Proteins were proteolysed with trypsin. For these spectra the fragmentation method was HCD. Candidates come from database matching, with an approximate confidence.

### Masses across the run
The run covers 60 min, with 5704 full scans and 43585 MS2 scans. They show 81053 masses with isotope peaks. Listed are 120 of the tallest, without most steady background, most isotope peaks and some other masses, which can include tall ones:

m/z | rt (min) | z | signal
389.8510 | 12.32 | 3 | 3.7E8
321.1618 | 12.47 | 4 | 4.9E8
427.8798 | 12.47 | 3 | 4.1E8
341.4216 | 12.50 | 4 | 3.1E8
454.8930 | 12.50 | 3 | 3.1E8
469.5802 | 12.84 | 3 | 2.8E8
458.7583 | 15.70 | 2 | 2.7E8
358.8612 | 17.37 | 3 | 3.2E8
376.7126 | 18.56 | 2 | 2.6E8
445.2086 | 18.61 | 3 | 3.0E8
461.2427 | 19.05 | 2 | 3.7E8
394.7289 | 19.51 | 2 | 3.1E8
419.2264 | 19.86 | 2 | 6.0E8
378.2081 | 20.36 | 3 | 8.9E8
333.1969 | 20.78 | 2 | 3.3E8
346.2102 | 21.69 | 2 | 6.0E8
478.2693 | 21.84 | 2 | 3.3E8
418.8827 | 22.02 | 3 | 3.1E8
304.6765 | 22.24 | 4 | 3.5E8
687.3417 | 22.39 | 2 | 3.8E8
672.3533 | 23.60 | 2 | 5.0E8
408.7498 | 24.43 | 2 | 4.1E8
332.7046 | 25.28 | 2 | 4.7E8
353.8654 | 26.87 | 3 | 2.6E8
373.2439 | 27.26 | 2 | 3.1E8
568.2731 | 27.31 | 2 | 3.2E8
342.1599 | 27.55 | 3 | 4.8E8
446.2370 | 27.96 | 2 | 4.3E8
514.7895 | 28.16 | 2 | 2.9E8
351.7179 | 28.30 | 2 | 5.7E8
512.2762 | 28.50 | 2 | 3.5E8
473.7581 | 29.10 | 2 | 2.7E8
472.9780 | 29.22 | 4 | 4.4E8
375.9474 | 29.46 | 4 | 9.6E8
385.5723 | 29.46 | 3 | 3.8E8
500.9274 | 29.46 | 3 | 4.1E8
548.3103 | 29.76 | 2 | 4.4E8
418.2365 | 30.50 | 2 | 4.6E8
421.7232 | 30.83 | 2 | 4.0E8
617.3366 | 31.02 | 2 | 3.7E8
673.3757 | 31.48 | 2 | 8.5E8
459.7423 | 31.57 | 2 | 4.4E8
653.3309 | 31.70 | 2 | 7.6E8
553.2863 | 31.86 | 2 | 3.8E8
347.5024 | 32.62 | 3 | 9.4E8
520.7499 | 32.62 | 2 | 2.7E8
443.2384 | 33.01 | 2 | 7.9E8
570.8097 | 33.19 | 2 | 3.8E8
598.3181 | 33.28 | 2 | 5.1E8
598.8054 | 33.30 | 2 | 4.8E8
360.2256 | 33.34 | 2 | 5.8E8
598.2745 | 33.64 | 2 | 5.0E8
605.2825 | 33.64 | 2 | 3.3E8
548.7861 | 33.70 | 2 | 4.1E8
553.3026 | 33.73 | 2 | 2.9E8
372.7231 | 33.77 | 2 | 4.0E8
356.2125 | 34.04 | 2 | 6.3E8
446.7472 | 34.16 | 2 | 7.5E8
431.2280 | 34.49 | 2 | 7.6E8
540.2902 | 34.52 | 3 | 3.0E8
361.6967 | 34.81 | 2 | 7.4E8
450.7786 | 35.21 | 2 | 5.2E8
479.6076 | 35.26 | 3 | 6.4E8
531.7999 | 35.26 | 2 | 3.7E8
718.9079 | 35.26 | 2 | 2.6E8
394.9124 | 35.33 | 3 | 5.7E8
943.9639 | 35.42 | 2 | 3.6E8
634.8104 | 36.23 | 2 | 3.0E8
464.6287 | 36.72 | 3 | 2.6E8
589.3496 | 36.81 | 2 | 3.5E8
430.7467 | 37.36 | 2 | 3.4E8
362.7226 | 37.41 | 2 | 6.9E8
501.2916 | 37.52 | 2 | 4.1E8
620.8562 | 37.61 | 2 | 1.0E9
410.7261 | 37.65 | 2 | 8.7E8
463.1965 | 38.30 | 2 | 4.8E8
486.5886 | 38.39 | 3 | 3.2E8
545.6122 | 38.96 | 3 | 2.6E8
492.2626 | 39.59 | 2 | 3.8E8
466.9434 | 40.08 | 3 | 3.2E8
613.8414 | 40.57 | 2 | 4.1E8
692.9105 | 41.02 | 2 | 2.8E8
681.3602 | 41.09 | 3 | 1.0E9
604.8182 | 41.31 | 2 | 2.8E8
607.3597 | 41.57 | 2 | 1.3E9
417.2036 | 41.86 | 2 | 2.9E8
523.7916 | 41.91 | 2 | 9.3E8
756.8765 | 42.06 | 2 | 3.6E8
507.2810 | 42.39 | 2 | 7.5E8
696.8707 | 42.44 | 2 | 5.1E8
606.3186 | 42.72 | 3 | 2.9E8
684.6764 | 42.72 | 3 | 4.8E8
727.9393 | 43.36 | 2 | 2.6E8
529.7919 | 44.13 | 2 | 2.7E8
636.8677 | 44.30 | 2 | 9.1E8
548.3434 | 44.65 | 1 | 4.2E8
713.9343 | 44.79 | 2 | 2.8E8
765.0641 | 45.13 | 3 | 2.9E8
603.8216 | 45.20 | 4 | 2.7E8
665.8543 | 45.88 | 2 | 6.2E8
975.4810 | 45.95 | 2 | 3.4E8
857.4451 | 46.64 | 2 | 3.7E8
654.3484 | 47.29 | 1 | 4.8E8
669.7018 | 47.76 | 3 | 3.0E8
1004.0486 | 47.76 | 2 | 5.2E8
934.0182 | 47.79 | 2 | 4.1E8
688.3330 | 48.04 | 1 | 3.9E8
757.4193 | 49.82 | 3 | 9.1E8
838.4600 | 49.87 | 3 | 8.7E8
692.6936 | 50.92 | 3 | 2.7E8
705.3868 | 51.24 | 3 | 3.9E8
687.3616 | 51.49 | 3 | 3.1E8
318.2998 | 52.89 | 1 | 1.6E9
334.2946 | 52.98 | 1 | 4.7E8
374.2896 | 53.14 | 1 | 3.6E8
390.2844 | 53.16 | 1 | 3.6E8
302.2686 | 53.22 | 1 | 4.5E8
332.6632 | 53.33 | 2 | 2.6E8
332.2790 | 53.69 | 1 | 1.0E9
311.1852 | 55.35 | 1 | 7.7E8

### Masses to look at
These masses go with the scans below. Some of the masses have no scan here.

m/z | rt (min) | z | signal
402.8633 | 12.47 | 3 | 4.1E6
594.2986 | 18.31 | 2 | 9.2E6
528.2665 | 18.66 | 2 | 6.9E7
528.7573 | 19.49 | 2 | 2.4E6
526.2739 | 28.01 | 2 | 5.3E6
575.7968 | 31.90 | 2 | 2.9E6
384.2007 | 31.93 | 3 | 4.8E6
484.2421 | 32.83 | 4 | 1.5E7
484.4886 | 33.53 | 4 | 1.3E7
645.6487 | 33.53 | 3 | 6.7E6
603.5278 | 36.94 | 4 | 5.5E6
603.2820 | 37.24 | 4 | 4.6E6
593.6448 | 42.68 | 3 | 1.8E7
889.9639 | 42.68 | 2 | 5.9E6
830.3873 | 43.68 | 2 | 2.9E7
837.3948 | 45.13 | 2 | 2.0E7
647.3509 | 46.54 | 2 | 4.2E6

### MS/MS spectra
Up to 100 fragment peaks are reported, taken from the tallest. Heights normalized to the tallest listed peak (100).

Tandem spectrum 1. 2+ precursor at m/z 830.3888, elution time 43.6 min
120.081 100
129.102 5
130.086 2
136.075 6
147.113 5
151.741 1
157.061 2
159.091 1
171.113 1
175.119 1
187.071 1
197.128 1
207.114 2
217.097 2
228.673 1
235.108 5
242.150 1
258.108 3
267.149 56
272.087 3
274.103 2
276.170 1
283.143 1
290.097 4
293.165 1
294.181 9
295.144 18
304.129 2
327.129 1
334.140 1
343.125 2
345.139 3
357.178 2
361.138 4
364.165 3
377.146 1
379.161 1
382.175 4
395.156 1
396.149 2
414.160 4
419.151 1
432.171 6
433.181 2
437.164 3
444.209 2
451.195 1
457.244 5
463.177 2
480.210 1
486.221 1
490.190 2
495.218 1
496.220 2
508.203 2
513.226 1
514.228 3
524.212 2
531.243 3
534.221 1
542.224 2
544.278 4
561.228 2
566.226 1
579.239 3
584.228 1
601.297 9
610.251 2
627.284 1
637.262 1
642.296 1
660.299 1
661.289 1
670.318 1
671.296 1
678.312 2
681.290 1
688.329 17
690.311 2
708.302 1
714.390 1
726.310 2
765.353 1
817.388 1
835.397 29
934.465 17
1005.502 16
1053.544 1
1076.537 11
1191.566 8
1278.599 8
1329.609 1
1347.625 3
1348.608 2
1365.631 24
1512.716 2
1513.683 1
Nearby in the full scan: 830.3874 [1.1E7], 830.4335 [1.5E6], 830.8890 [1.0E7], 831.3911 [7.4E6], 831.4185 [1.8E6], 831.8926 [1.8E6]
Interpretation: FFSSDAAVFSGSYFK (very strong, 99%)
Peak labels:
m/z 147.113: y1 +K
m/z 294.181: y2 +F
m/z 457.244: y3 +Y
m/z 544.278: y4 +S
m/z 601.297: y5 +G
m/z 688.329: y6 +S
m/z 835.397: y7 +F
m/z 934.465: y8 +V
m/z 1005.502: y9 +A
m/z 1076.537: y10 +A
m/z 1191.566: y11 +D
m/z 1278.599: y12 +S
m/z 1365.631: y13 +S
m/z 295.144: b2 +FF
m/z 382.175: b3 +S
m/z 584.228: b5 +SD
m/z 726.310: b7 +AA
m/z 129.102: y1-H2O
m/z 130.086: y1-NH3
m/z 276.170: y2-H2O
m/z 670.318: y6-H2O
m/z 671.296: y6-NH3
m/z 817.388: y7-H2O
m/z 1347.625: y13-H2O
m/z 364.165: b3-H2O
m/z 451.195: b4-H2O
m/z 566.226: b5-H2O
m/z 637.262: b6-H2O
m/z 708.302: b7-H2O
m/z 267.149: a2
m/z 171.113: int AV
m/z 187.071: int DA
m/z 207.114: int FS-CO
m/z 217.097: int FS-H2O
m/z 235.108: int FS
m/z 242.150: int AAV
m/z 258.108: int DAA
m/z 272.087: int SSD-H2O
m/z 274.103: int SDA
m/z 290.097: int SSD
m/z 345.139: int SDAA
m/z 357.178: int DAAV
m/z 361.138: int SSDA
m/z 379.161: int FSGS
m/z 395.156: int SGSY
m/z 437.164: int FSSD
m/z 120.081: imm F
m/z 136.075: imm Y

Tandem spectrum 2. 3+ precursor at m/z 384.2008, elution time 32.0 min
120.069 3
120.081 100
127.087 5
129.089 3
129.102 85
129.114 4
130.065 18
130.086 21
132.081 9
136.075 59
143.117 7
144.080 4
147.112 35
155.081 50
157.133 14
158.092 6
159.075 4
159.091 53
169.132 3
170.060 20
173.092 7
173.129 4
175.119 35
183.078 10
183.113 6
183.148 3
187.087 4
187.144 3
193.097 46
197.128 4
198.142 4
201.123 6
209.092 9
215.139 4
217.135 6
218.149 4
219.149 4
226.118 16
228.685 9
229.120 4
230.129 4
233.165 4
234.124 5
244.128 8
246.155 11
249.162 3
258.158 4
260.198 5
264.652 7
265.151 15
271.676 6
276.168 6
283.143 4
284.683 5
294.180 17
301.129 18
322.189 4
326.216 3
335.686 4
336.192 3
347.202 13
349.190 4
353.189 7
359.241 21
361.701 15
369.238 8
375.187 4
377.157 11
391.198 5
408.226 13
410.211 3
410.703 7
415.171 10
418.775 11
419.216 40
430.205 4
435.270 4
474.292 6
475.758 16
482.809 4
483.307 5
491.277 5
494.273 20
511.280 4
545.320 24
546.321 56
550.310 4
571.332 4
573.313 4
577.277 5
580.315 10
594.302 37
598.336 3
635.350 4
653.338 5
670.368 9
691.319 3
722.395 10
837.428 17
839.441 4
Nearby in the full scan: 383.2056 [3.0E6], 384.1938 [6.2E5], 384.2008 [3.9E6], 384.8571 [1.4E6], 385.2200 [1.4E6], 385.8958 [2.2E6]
Interpretation: EALDKWNFK (very strong, 99%)
Peak labels:
m/z 147.112: y1 +K
m/z 294.180: y2 +F
m/z 408.226: y3 +N
m/z 594.302: y4 +W
m/z 722.395: y5 +K
m/z 361.701: y5^2+
m/z 837.428: y6 +D
m/z 419.216: y6^2+
m/z 475.758: y7^2+ +L
m/z 511.280: y8^2+ +A
m/z 129.102: y1-H2O
m/z 130.086: y1-NH3
m/z 276.168: y2-H2O
m/z 391.198: y3-NH3
m/z 577.277: y4-NH3
m/z 353.189: y5-NH3^2+
m/z 410.211: y6-H2O^2+
m/z 410.703: y6-NH3^2+
m/z 183.078: b2-H2O
m/z 173.092: a2
m/z 430.205: int DKW
m/z 120.081: imm F
m/z 159.091: imm W

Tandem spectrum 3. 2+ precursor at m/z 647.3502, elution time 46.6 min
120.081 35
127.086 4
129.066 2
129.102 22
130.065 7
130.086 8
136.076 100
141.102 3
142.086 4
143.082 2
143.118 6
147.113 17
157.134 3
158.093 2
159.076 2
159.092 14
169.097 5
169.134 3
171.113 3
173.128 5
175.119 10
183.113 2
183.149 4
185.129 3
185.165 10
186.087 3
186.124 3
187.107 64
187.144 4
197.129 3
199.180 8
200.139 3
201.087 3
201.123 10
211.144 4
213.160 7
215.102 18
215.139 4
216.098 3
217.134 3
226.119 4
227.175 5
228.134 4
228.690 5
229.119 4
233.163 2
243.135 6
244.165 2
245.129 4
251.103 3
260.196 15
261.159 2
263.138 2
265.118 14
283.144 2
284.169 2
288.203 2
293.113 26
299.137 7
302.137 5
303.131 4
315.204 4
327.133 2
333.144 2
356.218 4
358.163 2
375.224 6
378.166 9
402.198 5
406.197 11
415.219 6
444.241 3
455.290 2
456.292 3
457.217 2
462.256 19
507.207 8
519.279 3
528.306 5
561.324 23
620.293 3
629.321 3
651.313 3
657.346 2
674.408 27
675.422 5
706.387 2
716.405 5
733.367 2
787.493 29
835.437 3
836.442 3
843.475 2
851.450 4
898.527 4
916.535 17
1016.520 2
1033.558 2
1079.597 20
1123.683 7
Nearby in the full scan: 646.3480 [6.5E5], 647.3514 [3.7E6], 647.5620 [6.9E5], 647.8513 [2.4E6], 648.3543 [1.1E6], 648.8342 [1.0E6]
Interpretation: DVYELIVSDLK (very strong, 99%)
Peak labels:
m/z 147.113: y1 +K
m/z 260.196: y2 +L
m/z 375.224: y3 +D
m/z 462.256: y4 +S
m/z 561.324: y5 +V
m/z 674.408: y6 +I
m/z 787.493: y7 +L
m/z 916.535: y8 +E
m/z 1079.597: y9 +Y
m/z 215.102: b2 +DV
m/z 378.166: b3 +Y
m/z 507.207: b4 +E
m/z 620.293: b5 +L
m/z 129.102: y1-H2O
m/z 130.086: y1-NH3
m/z 444.241: y4-H2O
m/z 898.527: y8-H2O
m/z 187.107: a2
m/z 185.165: int IV-CO
m/z 199.180: int LI-CO
m/z 201.123: int DL-CO
m/z 213.160: int IV
m/z 215.139: int EL-CO
m/z 227.175: int LI
m/z 229.119: int DL
m/z 243.135: int EL
m/z 263.138: int VY
m/z 265.118: int YE-CO
m/z 293.113: int YE
m/z 302.137: int VSD
m/z 356.218: int ELI
m/z 406.197: int YEL
m/z 415.219: int IVSD
m/z 455.290: int ELIV
m/z 519.279: int YELI
m/z 136.076: imm Y

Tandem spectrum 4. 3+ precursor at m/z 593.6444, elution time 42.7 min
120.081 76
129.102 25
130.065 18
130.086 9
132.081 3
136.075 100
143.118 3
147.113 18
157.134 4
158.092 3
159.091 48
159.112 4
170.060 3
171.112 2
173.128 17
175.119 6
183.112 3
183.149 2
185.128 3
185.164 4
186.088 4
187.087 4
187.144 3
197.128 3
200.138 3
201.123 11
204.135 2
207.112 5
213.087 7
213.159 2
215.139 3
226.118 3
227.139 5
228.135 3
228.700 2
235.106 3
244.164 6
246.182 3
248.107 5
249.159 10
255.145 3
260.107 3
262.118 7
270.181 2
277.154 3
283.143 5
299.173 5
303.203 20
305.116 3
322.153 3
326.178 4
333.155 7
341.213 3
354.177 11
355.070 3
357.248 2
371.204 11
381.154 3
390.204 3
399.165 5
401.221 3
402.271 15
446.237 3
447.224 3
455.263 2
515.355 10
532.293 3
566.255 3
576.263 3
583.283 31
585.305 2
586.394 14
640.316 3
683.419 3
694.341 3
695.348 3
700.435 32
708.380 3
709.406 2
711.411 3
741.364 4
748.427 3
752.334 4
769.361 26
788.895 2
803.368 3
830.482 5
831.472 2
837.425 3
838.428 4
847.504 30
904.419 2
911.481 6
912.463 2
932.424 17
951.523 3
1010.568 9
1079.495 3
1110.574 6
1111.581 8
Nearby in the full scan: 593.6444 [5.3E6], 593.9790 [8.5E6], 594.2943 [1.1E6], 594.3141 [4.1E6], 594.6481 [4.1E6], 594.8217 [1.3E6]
Interpretation: KAGNPDWYFNALVGVK (very strong, 99%)
Peak labels:
m/z 147.113: y1 +K
m/z 246.182: y2 +V
m/z 303.203: y3 +G
m/z 402.271: y4 +V
m/z 515.355: y5 +L
m/z 586.394: y6 +A
m/z 700.435: y7 +N
m/z 847.504: y8 +F
m/z 1010.568: y9 +Y
m/z 200.138: b2 +KA
m/z 371.204: b4 +GN
m/z 583.283: b6 +PD
m/z 769.361: b7 +W
m/z 932.424: b8 +Y
m/z 1079.495: b9 +F
m/z 129.102: y1-H2O
m/z 130.086: y1-NH3
m/z 830.482: y8-NH3
m/z 183.112: b2-NH3
m/z 120.081: b3-H2O^2+
m/z 354.177: b4-NH3
m/z 226.118: b5-NH3^2+
m/z 566.255: b6-NH3
m/z 283.143: b6-H2O^2+
m/z 752.334: b7-NH3
m/z 741.364: a7
m/z 157.134: int AL-CO
m/z 158.092: int NA-CO
m/z 185.128: int AL
m/z 185.164: int LV-CO
m/z 186.088: int NA
m/z 213.087: int PD
m/z 213.159: int LV
m/z 262.118: int FN
m/z 270.181: int LVG
m/z 299.173: int NAL
m/z 333.155: int FNA
m/z 399.165: int PDW
m/z 446.237: int FNAL
m/z 136.075: imm Y
m/z 159.091: imm W

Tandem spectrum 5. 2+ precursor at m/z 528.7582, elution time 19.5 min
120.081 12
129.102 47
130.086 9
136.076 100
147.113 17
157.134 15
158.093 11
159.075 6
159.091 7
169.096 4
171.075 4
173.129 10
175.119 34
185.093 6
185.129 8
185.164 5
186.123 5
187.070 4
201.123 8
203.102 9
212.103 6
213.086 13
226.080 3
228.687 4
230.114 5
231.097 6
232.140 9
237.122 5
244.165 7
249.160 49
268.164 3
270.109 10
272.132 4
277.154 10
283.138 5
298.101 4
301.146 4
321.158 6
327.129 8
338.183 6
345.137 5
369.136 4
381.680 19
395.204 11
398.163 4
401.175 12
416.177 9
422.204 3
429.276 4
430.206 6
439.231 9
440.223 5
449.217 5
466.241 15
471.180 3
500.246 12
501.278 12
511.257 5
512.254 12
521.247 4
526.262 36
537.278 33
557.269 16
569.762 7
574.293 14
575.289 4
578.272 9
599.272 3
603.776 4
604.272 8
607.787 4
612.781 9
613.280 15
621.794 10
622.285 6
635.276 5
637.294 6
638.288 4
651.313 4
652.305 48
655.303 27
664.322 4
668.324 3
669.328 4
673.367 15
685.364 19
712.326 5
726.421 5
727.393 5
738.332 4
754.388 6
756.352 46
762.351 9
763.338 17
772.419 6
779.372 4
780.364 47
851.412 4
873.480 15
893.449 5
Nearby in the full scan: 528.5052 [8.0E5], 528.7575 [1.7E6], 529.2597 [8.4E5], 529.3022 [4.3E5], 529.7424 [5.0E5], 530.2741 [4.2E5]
Interpretation: YLQN[Deamidated]AAYGR (very strong, 99%)
Peak labels:
m/z 175.119: y1 +R
m/z 232.140: y2 +G
m/z 395.204: y3 +Y
m/z 466.241: y4 +A
m/z 537.278: y5 +A
m/z 652.305: y6 +N[Deamidated]
m/z 780.364: y7 +Q
m/z 893.449: y8 +L
m/z 277.154: b2 +YL
m/z 158.093: y1-NH3
m/z 449.217: y4-NH3
m/z 635.276: y6-NH3
m/z 763.338: y7-NH3
m/z 249.160: a2
m/z 136.076: imm Y

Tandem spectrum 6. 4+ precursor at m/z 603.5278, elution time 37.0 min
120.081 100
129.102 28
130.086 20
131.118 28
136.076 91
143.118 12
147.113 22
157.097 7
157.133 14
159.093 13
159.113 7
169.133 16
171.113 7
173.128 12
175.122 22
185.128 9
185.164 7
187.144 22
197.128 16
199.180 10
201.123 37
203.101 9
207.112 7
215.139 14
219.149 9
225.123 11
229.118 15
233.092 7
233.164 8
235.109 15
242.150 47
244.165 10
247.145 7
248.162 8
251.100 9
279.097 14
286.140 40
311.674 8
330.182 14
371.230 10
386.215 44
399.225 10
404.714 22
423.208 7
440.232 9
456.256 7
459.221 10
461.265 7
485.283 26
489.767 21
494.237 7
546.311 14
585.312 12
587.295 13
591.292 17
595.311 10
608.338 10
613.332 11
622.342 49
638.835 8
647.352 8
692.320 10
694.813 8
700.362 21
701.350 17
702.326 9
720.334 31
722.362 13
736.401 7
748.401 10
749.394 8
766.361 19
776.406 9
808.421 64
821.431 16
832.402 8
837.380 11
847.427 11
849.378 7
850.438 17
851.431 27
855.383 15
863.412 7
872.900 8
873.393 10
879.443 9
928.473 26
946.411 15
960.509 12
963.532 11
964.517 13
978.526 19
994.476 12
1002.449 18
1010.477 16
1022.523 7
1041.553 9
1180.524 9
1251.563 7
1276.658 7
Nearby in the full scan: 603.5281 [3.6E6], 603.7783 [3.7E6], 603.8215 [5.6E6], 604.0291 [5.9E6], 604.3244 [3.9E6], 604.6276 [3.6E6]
Interpretation: LQYDFAN[Deamidated]GIHAYANMNMTHAK (strong, 90%)
Peak labels:
m/z 147.113: y1 +K
m/z 456.256: y4 +THA
m/z 587.295: y5 +M
m/z 1180.524: y10
m/z 1251.563: y11 +A
m/z 694.813: y12^2+ +H
m/z 837.380: y15^2+ +N[Deamidated]GI
m/z 872.900: y16^2+ +A
m/z 242.150: b2 +LQ
m/z 129.102: y1-H2O
m/z 130.086: y1-NH3
m/z 201.123: y2-NH3
m/z 225.123: b2-NH3
m/z 720.334: b6-H2O
m/z 286.140: int N[Deamidated]GI
m/z 120.081: imm F
m/z 136.076: imm Y

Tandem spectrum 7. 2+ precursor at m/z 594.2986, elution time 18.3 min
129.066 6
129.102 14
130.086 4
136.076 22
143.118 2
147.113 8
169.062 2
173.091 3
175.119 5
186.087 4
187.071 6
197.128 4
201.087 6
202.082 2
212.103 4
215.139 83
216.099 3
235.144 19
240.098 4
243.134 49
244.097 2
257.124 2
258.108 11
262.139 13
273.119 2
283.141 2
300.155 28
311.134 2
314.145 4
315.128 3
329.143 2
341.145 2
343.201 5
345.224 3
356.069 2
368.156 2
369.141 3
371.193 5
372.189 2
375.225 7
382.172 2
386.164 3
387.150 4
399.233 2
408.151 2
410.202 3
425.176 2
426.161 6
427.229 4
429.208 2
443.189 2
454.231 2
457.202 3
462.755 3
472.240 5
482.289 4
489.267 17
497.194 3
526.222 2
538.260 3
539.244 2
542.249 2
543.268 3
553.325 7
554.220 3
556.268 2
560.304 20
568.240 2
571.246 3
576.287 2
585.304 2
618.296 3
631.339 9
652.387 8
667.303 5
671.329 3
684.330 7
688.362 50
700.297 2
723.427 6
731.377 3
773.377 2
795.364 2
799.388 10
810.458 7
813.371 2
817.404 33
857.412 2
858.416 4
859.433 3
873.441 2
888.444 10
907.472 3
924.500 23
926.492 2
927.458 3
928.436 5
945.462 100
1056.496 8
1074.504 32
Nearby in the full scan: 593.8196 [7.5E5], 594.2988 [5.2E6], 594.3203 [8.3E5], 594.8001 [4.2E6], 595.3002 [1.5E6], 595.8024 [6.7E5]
Interpretation: IEGAEGAANIDK (very strong, 99%)
Peak labels:
m/z 147.113: y1 +K
m/z 262.139: y2 +D
m/z 375.225: y3 +I
m/z 489.267: y4 +N
m/z 560.304: y5 +A
m/z 631.339: y6 +A
m/z 688.362: y7 +G
m/z 817.404: y8 +E
m/z 888.444: y9 +A
m/z 945.462: y10 +G
m/z 1074.504: y11 +E
m/z 243.134: b2 +IE
m/z 300.155: b3 +G
m/z 371.193: b4 +A
m/z 813.371: b9
m/z 129.102: y1-H2O
m/z 130.086: y1-NH3
m/z 472.240: y4-NH3
m/z 671.329: y7-NH3
m/z 799.388: y8-H2O
m/z 927.458: y10-H2O
m/z 928.436: y10-NH3
m/z 1056.496: y11-H2O
m/z 539.244: b6-H2O
m/z 795.364: b9-H2O
m/z 215.139: a2
m/z 129.066: int GA
m/z 169.062: int EG-H2O
m/z 173.091: int AE-CO
m/z 186.087: int AN
m/z 187.071: int EG
m/z 201.087: int AE
m/z 240.098: int EGA-H2O
m/z 257.124: int AAN
m/z 258.108: int EGA
m/z 314.145: int GAAN
m/z 315.128: int GAEG
m/z 329.143: int AEGA
m/z 387.150: int EGAE

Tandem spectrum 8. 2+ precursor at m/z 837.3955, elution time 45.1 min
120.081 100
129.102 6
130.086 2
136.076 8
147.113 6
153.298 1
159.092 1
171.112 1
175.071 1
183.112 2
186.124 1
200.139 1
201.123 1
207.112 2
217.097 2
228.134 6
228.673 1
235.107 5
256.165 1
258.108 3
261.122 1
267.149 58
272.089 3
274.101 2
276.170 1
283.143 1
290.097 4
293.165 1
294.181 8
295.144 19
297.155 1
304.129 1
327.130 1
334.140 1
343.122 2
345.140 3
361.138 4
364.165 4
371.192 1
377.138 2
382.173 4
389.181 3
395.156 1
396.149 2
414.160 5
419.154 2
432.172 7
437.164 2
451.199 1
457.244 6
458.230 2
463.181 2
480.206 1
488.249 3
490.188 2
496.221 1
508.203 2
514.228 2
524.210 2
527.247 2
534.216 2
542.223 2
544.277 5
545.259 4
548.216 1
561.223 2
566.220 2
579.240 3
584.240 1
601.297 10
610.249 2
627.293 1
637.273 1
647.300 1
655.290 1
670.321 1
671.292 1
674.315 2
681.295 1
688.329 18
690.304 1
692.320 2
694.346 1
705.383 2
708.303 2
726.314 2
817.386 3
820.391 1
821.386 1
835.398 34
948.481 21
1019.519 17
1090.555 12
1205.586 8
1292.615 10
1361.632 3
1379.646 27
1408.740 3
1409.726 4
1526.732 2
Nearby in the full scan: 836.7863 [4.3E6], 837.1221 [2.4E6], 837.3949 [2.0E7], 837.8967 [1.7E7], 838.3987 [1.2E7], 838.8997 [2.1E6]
Interpretation: unidentified

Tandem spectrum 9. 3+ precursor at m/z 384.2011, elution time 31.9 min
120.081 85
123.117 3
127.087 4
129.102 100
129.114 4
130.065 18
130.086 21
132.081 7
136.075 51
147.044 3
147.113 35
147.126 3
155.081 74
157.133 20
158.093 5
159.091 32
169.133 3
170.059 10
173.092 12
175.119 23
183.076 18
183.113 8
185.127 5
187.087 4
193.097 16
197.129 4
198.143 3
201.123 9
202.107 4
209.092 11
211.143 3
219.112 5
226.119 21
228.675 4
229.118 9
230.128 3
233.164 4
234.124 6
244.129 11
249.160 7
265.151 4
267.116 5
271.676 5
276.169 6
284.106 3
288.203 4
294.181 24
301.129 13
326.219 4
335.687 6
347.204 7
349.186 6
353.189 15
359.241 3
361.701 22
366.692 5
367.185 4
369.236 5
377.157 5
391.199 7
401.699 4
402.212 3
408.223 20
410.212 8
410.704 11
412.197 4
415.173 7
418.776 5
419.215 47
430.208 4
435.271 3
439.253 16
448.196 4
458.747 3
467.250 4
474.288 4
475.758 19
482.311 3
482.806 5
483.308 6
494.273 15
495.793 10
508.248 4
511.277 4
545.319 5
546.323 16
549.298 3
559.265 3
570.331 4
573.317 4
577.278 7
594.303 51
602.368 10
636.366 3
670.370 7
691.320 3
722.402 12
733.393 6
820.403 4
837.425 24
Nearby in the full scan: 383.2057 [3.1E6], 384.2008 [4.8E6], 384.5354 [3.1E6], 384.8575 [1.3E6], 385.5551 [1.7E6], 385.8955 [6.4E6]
Same precursor as scan 2 and at about the same time. Recurring here: scan 2's y3, y4, y5, y5^2+, y6, y6^2+, y7^2+ and y8^2+.
Interpretation: EALDKWNFK (very strong, 99%)
Peak labels:
m/z 147.113: y1 +K
m/z 294.181: y2 +F
m/z 408.223: y3 +N
m/z 594.303: y4 +W
m/z 722.402: y5 +K
m/z 361.701: y5^2+
m/z 837.425: y6 +D
m/z 419.215: y6^2+
m/z 475.758: y7^2+ +L
m/z 511.277: y8^2+ +A
m/z 129.102: y1-H2O
m/z 130.086: y1-NH3
m/z 276.169: y2-H2O
m/z 391.199: y3-NH3
m/z 577.278: y4-NH3
m/z 353.189: y5-NH3^2+
m/z 820.403: y6-NH3
m/z 410.212: y6-H2O^2+
m/z 410.704: y6-NH3^2+
m/z 467.250: y7-NH3^2+
m/z 183.076: b2-H2O
m/z 173.092: a2
m/z 157.133: int AL-CO
m/z 185.127: int AL
m/z 201.123: int LD-CO
m/z 229.118: int LD
m/z 244.129: int DK
m/z 301.129: int WN
m/z 430.208: int DKW
m/z 448.196: int WNF
m/z 120.081: imm F
m/z 159.091: imm W

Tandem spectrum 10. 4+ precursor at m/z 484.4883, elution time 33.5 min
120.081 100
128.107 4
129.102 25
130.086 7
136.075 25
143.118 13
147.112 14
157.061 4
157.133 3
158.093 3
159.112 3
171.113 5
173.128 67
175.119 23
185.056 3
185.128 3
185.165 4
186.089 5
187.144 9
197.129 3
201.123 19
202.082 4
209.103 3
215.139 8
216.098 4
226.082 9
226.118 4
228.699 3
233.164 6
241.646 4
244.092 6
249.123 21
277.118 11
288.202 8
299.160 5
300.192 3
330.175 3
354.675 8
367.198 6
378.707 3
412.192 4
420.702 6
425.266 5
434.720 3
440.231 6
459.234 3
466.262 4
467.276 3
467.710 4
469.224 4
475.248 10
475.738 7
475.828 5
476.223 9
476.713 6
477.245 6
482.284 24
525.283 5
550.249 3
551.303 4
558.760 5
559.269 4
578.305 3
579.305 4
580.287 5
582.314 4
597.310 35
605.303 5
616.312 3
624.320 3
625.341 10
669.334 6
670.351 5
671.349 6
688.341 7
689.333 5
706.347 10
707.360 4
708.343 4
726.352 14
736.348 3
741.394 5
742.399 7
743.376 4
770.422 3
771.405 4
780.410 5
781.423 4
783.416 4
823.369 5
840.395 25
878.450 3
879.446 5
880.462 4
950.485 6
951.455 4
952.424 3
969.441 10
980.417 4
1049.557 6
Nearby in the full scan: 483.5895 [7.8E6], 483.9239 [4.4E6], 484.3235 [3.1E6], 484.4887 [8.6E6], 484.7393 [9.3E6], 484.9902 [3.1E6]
Interpretation: SNKFQTLFENEN[Deamidated]GHIR (very strong, 99%)
Peak labels:
m/z 175.119: y1 +R
m/z 288.202: y2 +I
m/z 425.266: y3 +H
m/z 482.284: y4 +G
m/z 241.646: y4^2+
m/z 597.310: y5 +N[Deamidated]
m/z 299.160: y5^2+
m/z 726.352: y6 +E
m/z 840.395: y7 +N
m/z 420.702: y7^2+
m/z 969.441: y8 +E
m/z 558.760: y9^2+ +F
m/z 202.082: b2 +SN
m/z 330.175: b3 +K
m/z 477.245: b4 +F
m/z 605.303: b5 +Q
m/z 706.347: b6 +T
m/z 158.093: y1-NH3
m/z 580.287: y5-NH3
m/z 708.343: y6-H2O
m/z 354.675: y6-H2O^2+
m/z 823.369: y7-NH3
m/z 412.192: y7-NH3^2+
m/z 952.424: y8-NH3
m/z 476.223: y8-H2O^2+
m/z 476.713: y8-NH3^2+
m/z 550.249: y9-NH3^2+
m/z 185.056: b2-NH3
m/z 459.234: b4-H2O
m/z 688.341: b6-H2O
m/z 689.333: b6-NH3
m/z 475.248: b8-NH3^2+
m/z 187.144: int TL-CO
m/z 197.129: int TL-H2O
m/z 215.139: int TL
m/z 216.098: int EN-CO
m/z 226.082: int EN-H2O
m/z 244.092: int EN
m/z 249.123: int FE-CO
m/z 277.118: int FE
m/z 120.081: imm F

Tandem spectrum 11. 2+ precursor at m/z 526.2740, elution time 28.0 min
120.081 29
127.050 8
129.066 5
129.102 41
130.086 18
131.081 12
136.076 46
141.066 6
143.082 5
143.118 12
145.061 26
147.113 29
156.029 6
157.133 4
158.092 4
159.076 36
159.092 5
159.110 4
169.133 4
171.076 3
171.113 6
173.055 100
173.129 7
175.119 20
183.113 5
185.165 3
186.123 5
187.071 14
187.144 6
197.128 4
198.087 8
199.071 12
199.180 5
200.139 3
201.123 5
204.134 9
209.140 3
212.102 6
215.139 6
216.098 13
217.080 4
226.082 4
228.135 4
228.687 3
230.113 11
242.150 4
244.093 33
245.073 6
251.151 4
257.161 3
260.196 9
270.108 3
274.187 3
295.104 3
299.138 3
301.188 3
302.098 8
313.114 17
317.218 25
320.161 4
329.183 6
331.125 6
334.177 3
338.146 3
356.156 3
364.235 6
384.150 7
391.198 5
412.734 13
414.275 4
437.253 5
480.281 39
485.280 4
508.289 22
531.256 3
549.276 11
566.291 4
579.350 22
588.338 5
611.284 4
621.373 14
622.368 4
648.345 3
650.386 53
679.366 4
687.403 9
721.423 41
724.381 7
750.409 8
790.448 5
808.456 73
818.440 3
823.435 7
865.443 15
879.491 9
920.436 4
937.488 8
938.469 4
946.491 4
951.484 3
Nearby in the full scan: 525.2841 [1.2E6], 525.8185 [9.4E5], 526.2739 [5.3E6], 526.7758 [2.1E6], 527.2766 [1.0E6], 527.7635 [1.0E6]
Interpretation: DGASAAVYGLK (very strong, 99%)
Peak labels:
m/z 147.113: y1 +K
m/z 260.196: y2 +L
m/z 317.218: y3 +G
m/z 480.281: y4 +Y
m/z 579.350: y5 +V
m/z 650.386: y6 +A
m/z 721.423: y7 +A
m/z 808.456: y8 +S
m/z 879.491: y9 +A
m/z 173.055: b2 +DG
m/z 244.093: b3 +A
m/z 331.125: b4 +S
m/z 129.102: y1-H2O
m/z 130.086: y1-NH3
m/z 790.448: y8-H2O
m/z 226.082: b3-H2O
m/z 313.114: b4-H2O
m/z 384.150: b5-H2O
m/z 145.061: a2
m/z 216.098: a3
m/z 129.066: int GA
m/z 131.081: int AS-CO
m/z 141.066: int AS-H2O
m/z 143.082: int AA
m/z 143.118: int AV-CO
m/z 159.076: int AS
m/z 171.113: int AV
m/z 212.102: int ASA-H2O
m/z 230.113: int ASA
m/z 242.150: int AAV
m/z 320.161: int VYG
m/z 329.183: int SAAV
m/z 334.177: int AVY
m/z 391.198: int AVYG
m/z 136.076: imm Y

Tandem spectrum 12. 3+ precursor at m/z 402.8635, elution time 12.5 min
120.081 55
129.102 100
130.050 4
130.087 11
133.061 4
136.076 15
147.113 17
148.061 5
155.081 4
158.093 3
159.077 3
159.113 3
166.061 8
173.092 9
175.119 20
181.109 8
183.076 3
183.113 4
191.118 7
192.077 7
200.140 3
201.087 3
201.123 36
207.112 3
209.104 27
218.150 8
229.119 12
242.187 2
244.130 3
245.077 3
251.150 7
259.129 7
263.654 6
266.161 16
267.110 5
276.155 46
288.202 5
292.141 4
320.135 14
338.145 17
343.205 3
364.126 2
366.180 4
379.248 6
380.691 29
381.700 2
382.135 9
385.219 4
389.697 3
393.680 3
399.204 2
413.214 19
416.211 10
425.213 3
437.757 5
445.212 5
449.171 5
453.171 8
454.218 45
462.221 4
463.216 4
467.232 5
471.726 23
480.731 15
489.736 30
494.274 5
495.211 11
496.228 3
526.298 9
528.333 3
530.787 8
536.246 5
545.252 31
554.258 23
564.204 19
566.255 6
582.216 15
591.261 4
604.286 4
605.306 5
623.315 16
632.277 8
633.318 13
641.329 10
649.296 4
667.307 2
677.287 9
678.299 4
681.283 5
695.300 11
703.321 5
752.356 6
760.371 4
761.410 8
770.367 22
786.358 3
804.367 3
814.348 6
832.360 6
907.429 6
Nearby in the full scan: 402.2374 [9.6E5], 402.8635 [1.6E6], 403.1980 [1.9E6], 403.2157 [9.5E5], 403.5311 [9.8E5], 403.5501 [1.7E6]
Interpretation: VEAHEDIHKE (very strong, 99%)
Peak labels:
m/z 148.061: y1 +E
m/z 276.155: y2 +K
m/z 413.214: y3 +H
m/z 207.112: y3^2+
m/z 526.298: y4 +I
m/z 263.654: y4^2+
m/z 641.329: y5 +D
m/z 770.367: y6 +E
m/z 907.429: y7 +H
m/z 454.218: y7^2+
m/z 489.736: y8^2+ +A
m/z 554.258: y9^2+ +E
m/z 229.119: b2 +VE
m/z 566.255: b5 +AHE
m/z 681.283: b6 +D
m/z 130.050: y1-H2O
m/z 259.129: y2-NH3
m/z 623.315: y5-H2O
m/z 752.356: y6-H2O
m/z 445.212: y7-H2O^2+
m/z 480.731: y8-H2O^2+
m/z 545.252: y9-H2O^2+
m/z 201.123: a2
m/z 320.135: int EAH-H2O
m/z 338.145: int EAH
m/z 364.126: int HED-H2O
m/z 366.180: int DIH
m/z 379.248: int IHK
m/z 382.135: int HED
m/z 453.171: int AHED
m/z 494.274: int DIHK

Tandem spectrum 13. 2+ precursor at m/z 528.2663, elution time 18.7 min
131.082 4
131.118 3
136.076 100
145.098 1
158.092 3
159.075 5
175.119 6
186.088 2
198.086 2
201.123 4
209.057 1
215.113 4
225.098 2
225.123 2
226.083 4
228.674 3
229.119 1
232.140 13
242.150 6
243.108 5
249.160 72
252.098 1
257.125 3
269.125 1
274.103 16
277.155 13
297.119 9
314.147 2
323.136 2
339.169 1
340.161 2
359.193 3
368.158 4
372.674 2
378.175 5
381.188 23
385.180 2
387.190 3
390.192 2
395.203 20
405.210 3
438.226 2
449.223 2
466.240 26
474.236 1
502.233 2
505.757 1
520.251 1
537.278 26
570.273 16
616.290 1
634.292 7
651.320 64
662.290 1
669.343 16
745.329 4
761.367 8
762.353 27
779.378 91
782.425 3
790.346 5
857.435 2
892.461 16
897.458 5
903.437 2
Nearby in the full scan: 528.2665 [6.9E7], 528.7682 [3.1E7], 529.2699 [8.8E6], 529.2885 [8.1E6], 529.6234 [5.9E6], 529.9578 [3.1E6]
Relative to scan 5, the neutral mass is about 0.98 Da lighter. Shared peaks include scan 5's b2, y1, y2, y3, y4 and y5. Moved by the same mass: scan 5's y6 to 651.320, y7 to 779.378, y8 to 892.461.
Interpretation: YLQNAAYGR (very strong, 99%)
Peak labels:
m/z 175.119: y1 +R
m/z 232.140: y2 +G
m/z 395.203: y3 +Y
m/z 466.240: y4 +A
m/z 537.278: y5 +A
m/z 651.320: y6 +N
m/z 779.378: y7 +Q
m/z 390.192: y7^2+
m/z 892.461: y8 +L
m/z 277.155: b2 +YL
m/z 405.210: b3 +Q
m/z 158.092: y1-NH3
m/z 215.113: y2-NH3
m/z 378.175: y3-NH3
m/z 520.251: y5-NH3
m/z 634.292: y6-NH3
m/z 762.353: y7-NH3
m/z 438.226: y8-NH3^2+
m/z 502.233: b4-NH3
m/z 249.160: a2
m/z 186.088: int NA
m/z 242.150: int LQ
m/z 243.108: int QN
m/z 257.125: int NAA
m/z 314.147: int QNA
m/z 385.180: int QNAA
m/z 136.076: imm Y

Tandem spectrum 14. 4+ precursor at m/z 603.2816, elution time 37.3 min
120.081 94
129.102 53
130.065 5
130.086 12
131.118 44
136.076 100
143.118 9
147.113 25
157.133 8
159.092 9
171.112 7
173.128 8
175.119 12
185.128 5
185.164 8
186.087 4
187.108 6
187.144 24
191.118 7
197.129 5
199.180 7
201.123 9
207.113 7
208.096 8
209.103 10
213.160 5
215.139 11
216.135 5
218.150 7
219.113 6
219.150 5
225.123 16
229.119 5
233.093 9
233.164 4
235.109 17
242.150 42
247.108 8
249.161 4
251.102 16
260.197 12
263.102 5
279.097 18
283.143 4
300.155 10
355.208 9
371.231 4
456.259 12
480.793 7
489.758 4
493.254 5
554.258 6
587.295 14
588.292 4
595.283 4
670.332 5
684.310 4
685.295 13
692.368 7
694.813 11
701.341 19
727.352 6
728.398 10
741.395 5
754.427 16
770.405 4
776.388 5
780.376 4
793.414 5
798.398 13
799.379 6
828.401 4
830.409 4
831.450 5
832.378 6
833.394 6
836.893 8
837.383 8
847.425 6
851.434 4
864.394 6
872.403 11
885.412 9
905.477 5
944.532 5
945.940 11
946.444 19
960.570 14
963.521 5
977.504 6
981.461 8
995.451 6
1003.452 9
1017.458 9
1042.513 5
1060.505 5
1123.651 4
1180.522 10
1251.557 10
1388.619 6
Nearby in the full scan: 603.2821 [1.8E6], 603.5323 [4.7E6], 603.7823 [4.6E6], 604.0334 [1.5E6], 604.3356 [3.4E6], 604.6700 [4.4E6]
Relative to scan 6, the neutral mass is about 0.98 Da lighter. The peaks in common include that scan's b2, y1, y4, y5, y10, y11 and y12^2+. Moved by the same mass, divided by the ion's charge: scan 6's y15^2+ to 836.893, y16^2+ to 872.403.
Interpretation: LQYDFANGIHAYANMNMTHAK (very strong, 99%)
Peak labels:
m/z 147.113: y1 +K
m/z 218.150: y2 +A
m/z 355.208: y3 +H
m/z 456.259: y4 +T
m/z 587.295: y5 +M
m/z 701.341: y6 +N
m/z 832.378: y7 +M
m/z 1017.458: y9 +AN
m/z 1180.522: y10 +Y
m/z 1251.557: y11 +A
m/z 1388.619: y12 +H
m/z 694.813: y12^2+
m/z 836.893: y15^2+ +NGI
m/z 872.403: y16^2+ +A
m/z 945.940: y17^2+ +F
m/z 1003.452: y18^2+ +D
m/z 242.150: b2 +LQ
m/z 129.102: y1-H2O
m/z 130.086: y1-NH3
m/z 201.123: y2-NH3
m/z 684.310: y6-NH3
m/z 225.123: b2-NH3
m/z 143.118: int GI-CO
m/z 171.112: int GI
m/z 186.087: int AN
m/z 191.118: int FA-CO
m/z 207.113: int AY-CO
m/z 209.103: int HA
m/z 219.113: int FA
m/z 235.109: int AY
m/z 251.102: int YD-CO
m/z 263.102: int DF
m/z 279.097: int YD
m/z 120.081: imm F
m/z 136.076: imm Y
m/z 946.444: y17^2+ isotope

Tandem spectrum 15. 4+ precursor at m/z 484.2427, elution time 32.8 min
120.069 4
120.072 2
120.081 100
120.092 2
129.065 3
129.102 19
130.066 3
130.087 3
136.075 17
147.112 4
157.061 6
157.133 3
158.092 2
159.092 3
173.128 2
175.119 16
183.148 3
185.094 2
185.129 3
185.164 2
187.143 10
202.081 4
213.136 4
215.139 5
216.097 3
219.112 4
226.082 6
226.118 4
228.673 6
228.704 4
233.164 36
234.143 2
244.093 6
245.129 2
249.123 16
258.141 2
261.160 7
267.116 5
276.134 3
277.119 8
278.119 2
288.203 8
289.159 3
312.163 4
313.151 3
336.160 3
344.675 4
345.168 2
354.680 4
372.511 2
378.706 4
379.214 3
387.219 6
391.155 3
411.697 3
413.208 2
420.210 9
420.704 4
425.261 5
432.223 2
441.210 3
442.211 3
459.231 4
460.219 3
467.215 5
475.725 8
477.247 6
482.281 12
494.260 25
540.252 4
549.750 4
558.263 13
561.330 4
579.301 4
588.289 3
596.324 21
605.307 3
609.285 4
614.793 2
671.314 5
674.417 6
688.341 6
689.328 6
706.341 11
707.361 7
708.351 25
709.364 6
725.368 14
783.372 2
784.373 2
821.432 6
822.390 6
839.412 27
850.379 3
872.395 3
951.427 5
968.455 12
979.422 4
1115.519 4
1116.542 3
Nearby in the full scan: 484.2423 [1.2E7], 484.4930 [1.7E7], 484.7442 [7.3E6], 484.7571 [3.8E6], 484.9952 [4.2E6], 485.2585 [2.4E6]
Compared with scan 10, the neutral mass is about 0.98 Da lighter. The peaks in common include that scan's b2, b4, b5, b6, y1, y2, y3 and y4. Moved by the same mass, divided by the ion's charge: that scan's y5 to 596.324, y6 to 725.368, y7 to 839.412, y7^2+ to 420.210, y8 to 968.455.
Interpretation: SNKFQTLFENENGHIR (very strong, 99%)
Peak labels:
m/z 175.119: y1 +R
m/z 288.203: y2 +I
m/z 425.261: y3 +H
m/z 213.136: y3^2+
m/z 482.281: y4 +G
m/z 596.324: y5 +N
m/z 725.368: y6 +E
m/z 839.412: y7 +N
m/z 420.210: y7^2+
m/z 968.455: y8 +E
m/z 1115.519: y9 +F
m/z 558.263: y9^2+
m/z 372.511: y9^3+
m/z 202.081: b2 +SN
m/z 477.247: b4 +KF
m/z 605.307: b5 +Q
m/z 706.341: b6 +T
m/z 158.092: y1-NH3
m/z 579.301: y5-NH3
m/z 707.361: y6-H2O
m/z 708.351: y6-NH3
m/z 354.680: y6-NH3^2+
m/z 822.390: y7-NH3
m/z 411.697: y7-NH3^2+
m/z 951.427: y8-NH3
m/z 475.725: y8-H2O^2+
m/z 549.750: y9-NH3^2+
m/z 312.163: b3-H2O
m/z 313.151: b3-NH3
m/z 459.231: b4-H2O
m/z 460.219: b4-NH3
m/z 688.341: b6-H2O
m/z 689.328: b6-NH3
m/z 344.675: b6-H2O^2+
m/z 345.168: b6-NH3^2+
m/z 187.143: int TL-CO
m/z 215.139: int TL
m/z 216.097: int EN-CO
m/z 226.082: int EN-H2O
m/z 233.164: int LF-CO
m/z 244.093: int EN
m/z 249.123: int FE-CO
m/z 261.160: int LF
m/z 276.134: int FQ
m/z 277.119: int FE
m/z 120.081: imm F

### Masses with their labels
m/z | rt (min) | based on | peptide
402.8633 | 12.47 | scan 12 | VEAHEDIHKE
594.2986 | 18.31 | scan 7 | IEGAEGAANIDK
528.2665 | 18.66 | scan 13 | YLQNAAYGR
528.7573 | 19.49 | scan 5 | YLQN[Deamidated]AAYGR
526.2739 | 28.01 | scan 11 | DGASAAVYGLK
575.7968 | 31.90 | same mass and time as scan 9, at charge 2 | EALDKWNFK
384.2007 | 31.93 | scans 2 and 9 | EALDKWNFK
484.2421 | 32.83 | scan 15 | SNKFQTLFENENGHIR
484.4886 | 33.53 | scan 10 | SNKFQTLFENEN[Deamidated]GHIR
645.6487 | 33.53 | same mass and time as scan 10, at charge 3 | SNKFQTLFENEN[Deamidated]GHIR
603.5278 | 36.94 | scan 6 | LQYDFAN[Deamidated]GIHAYANMNMTHAK
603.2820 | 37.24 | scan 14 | LQYDFANGIHAYANMNMTHAK
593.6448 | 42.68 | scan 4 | KAGNPDWYFNALVGVK
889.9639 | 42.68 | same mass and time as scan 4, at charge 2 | KAGNPDWYFNALVGVK
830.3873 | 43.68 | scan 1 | FFSSDAAVFSGSYFK
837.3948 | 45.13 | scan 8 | unknown
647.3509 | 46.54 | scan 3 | DVYELIVSDLK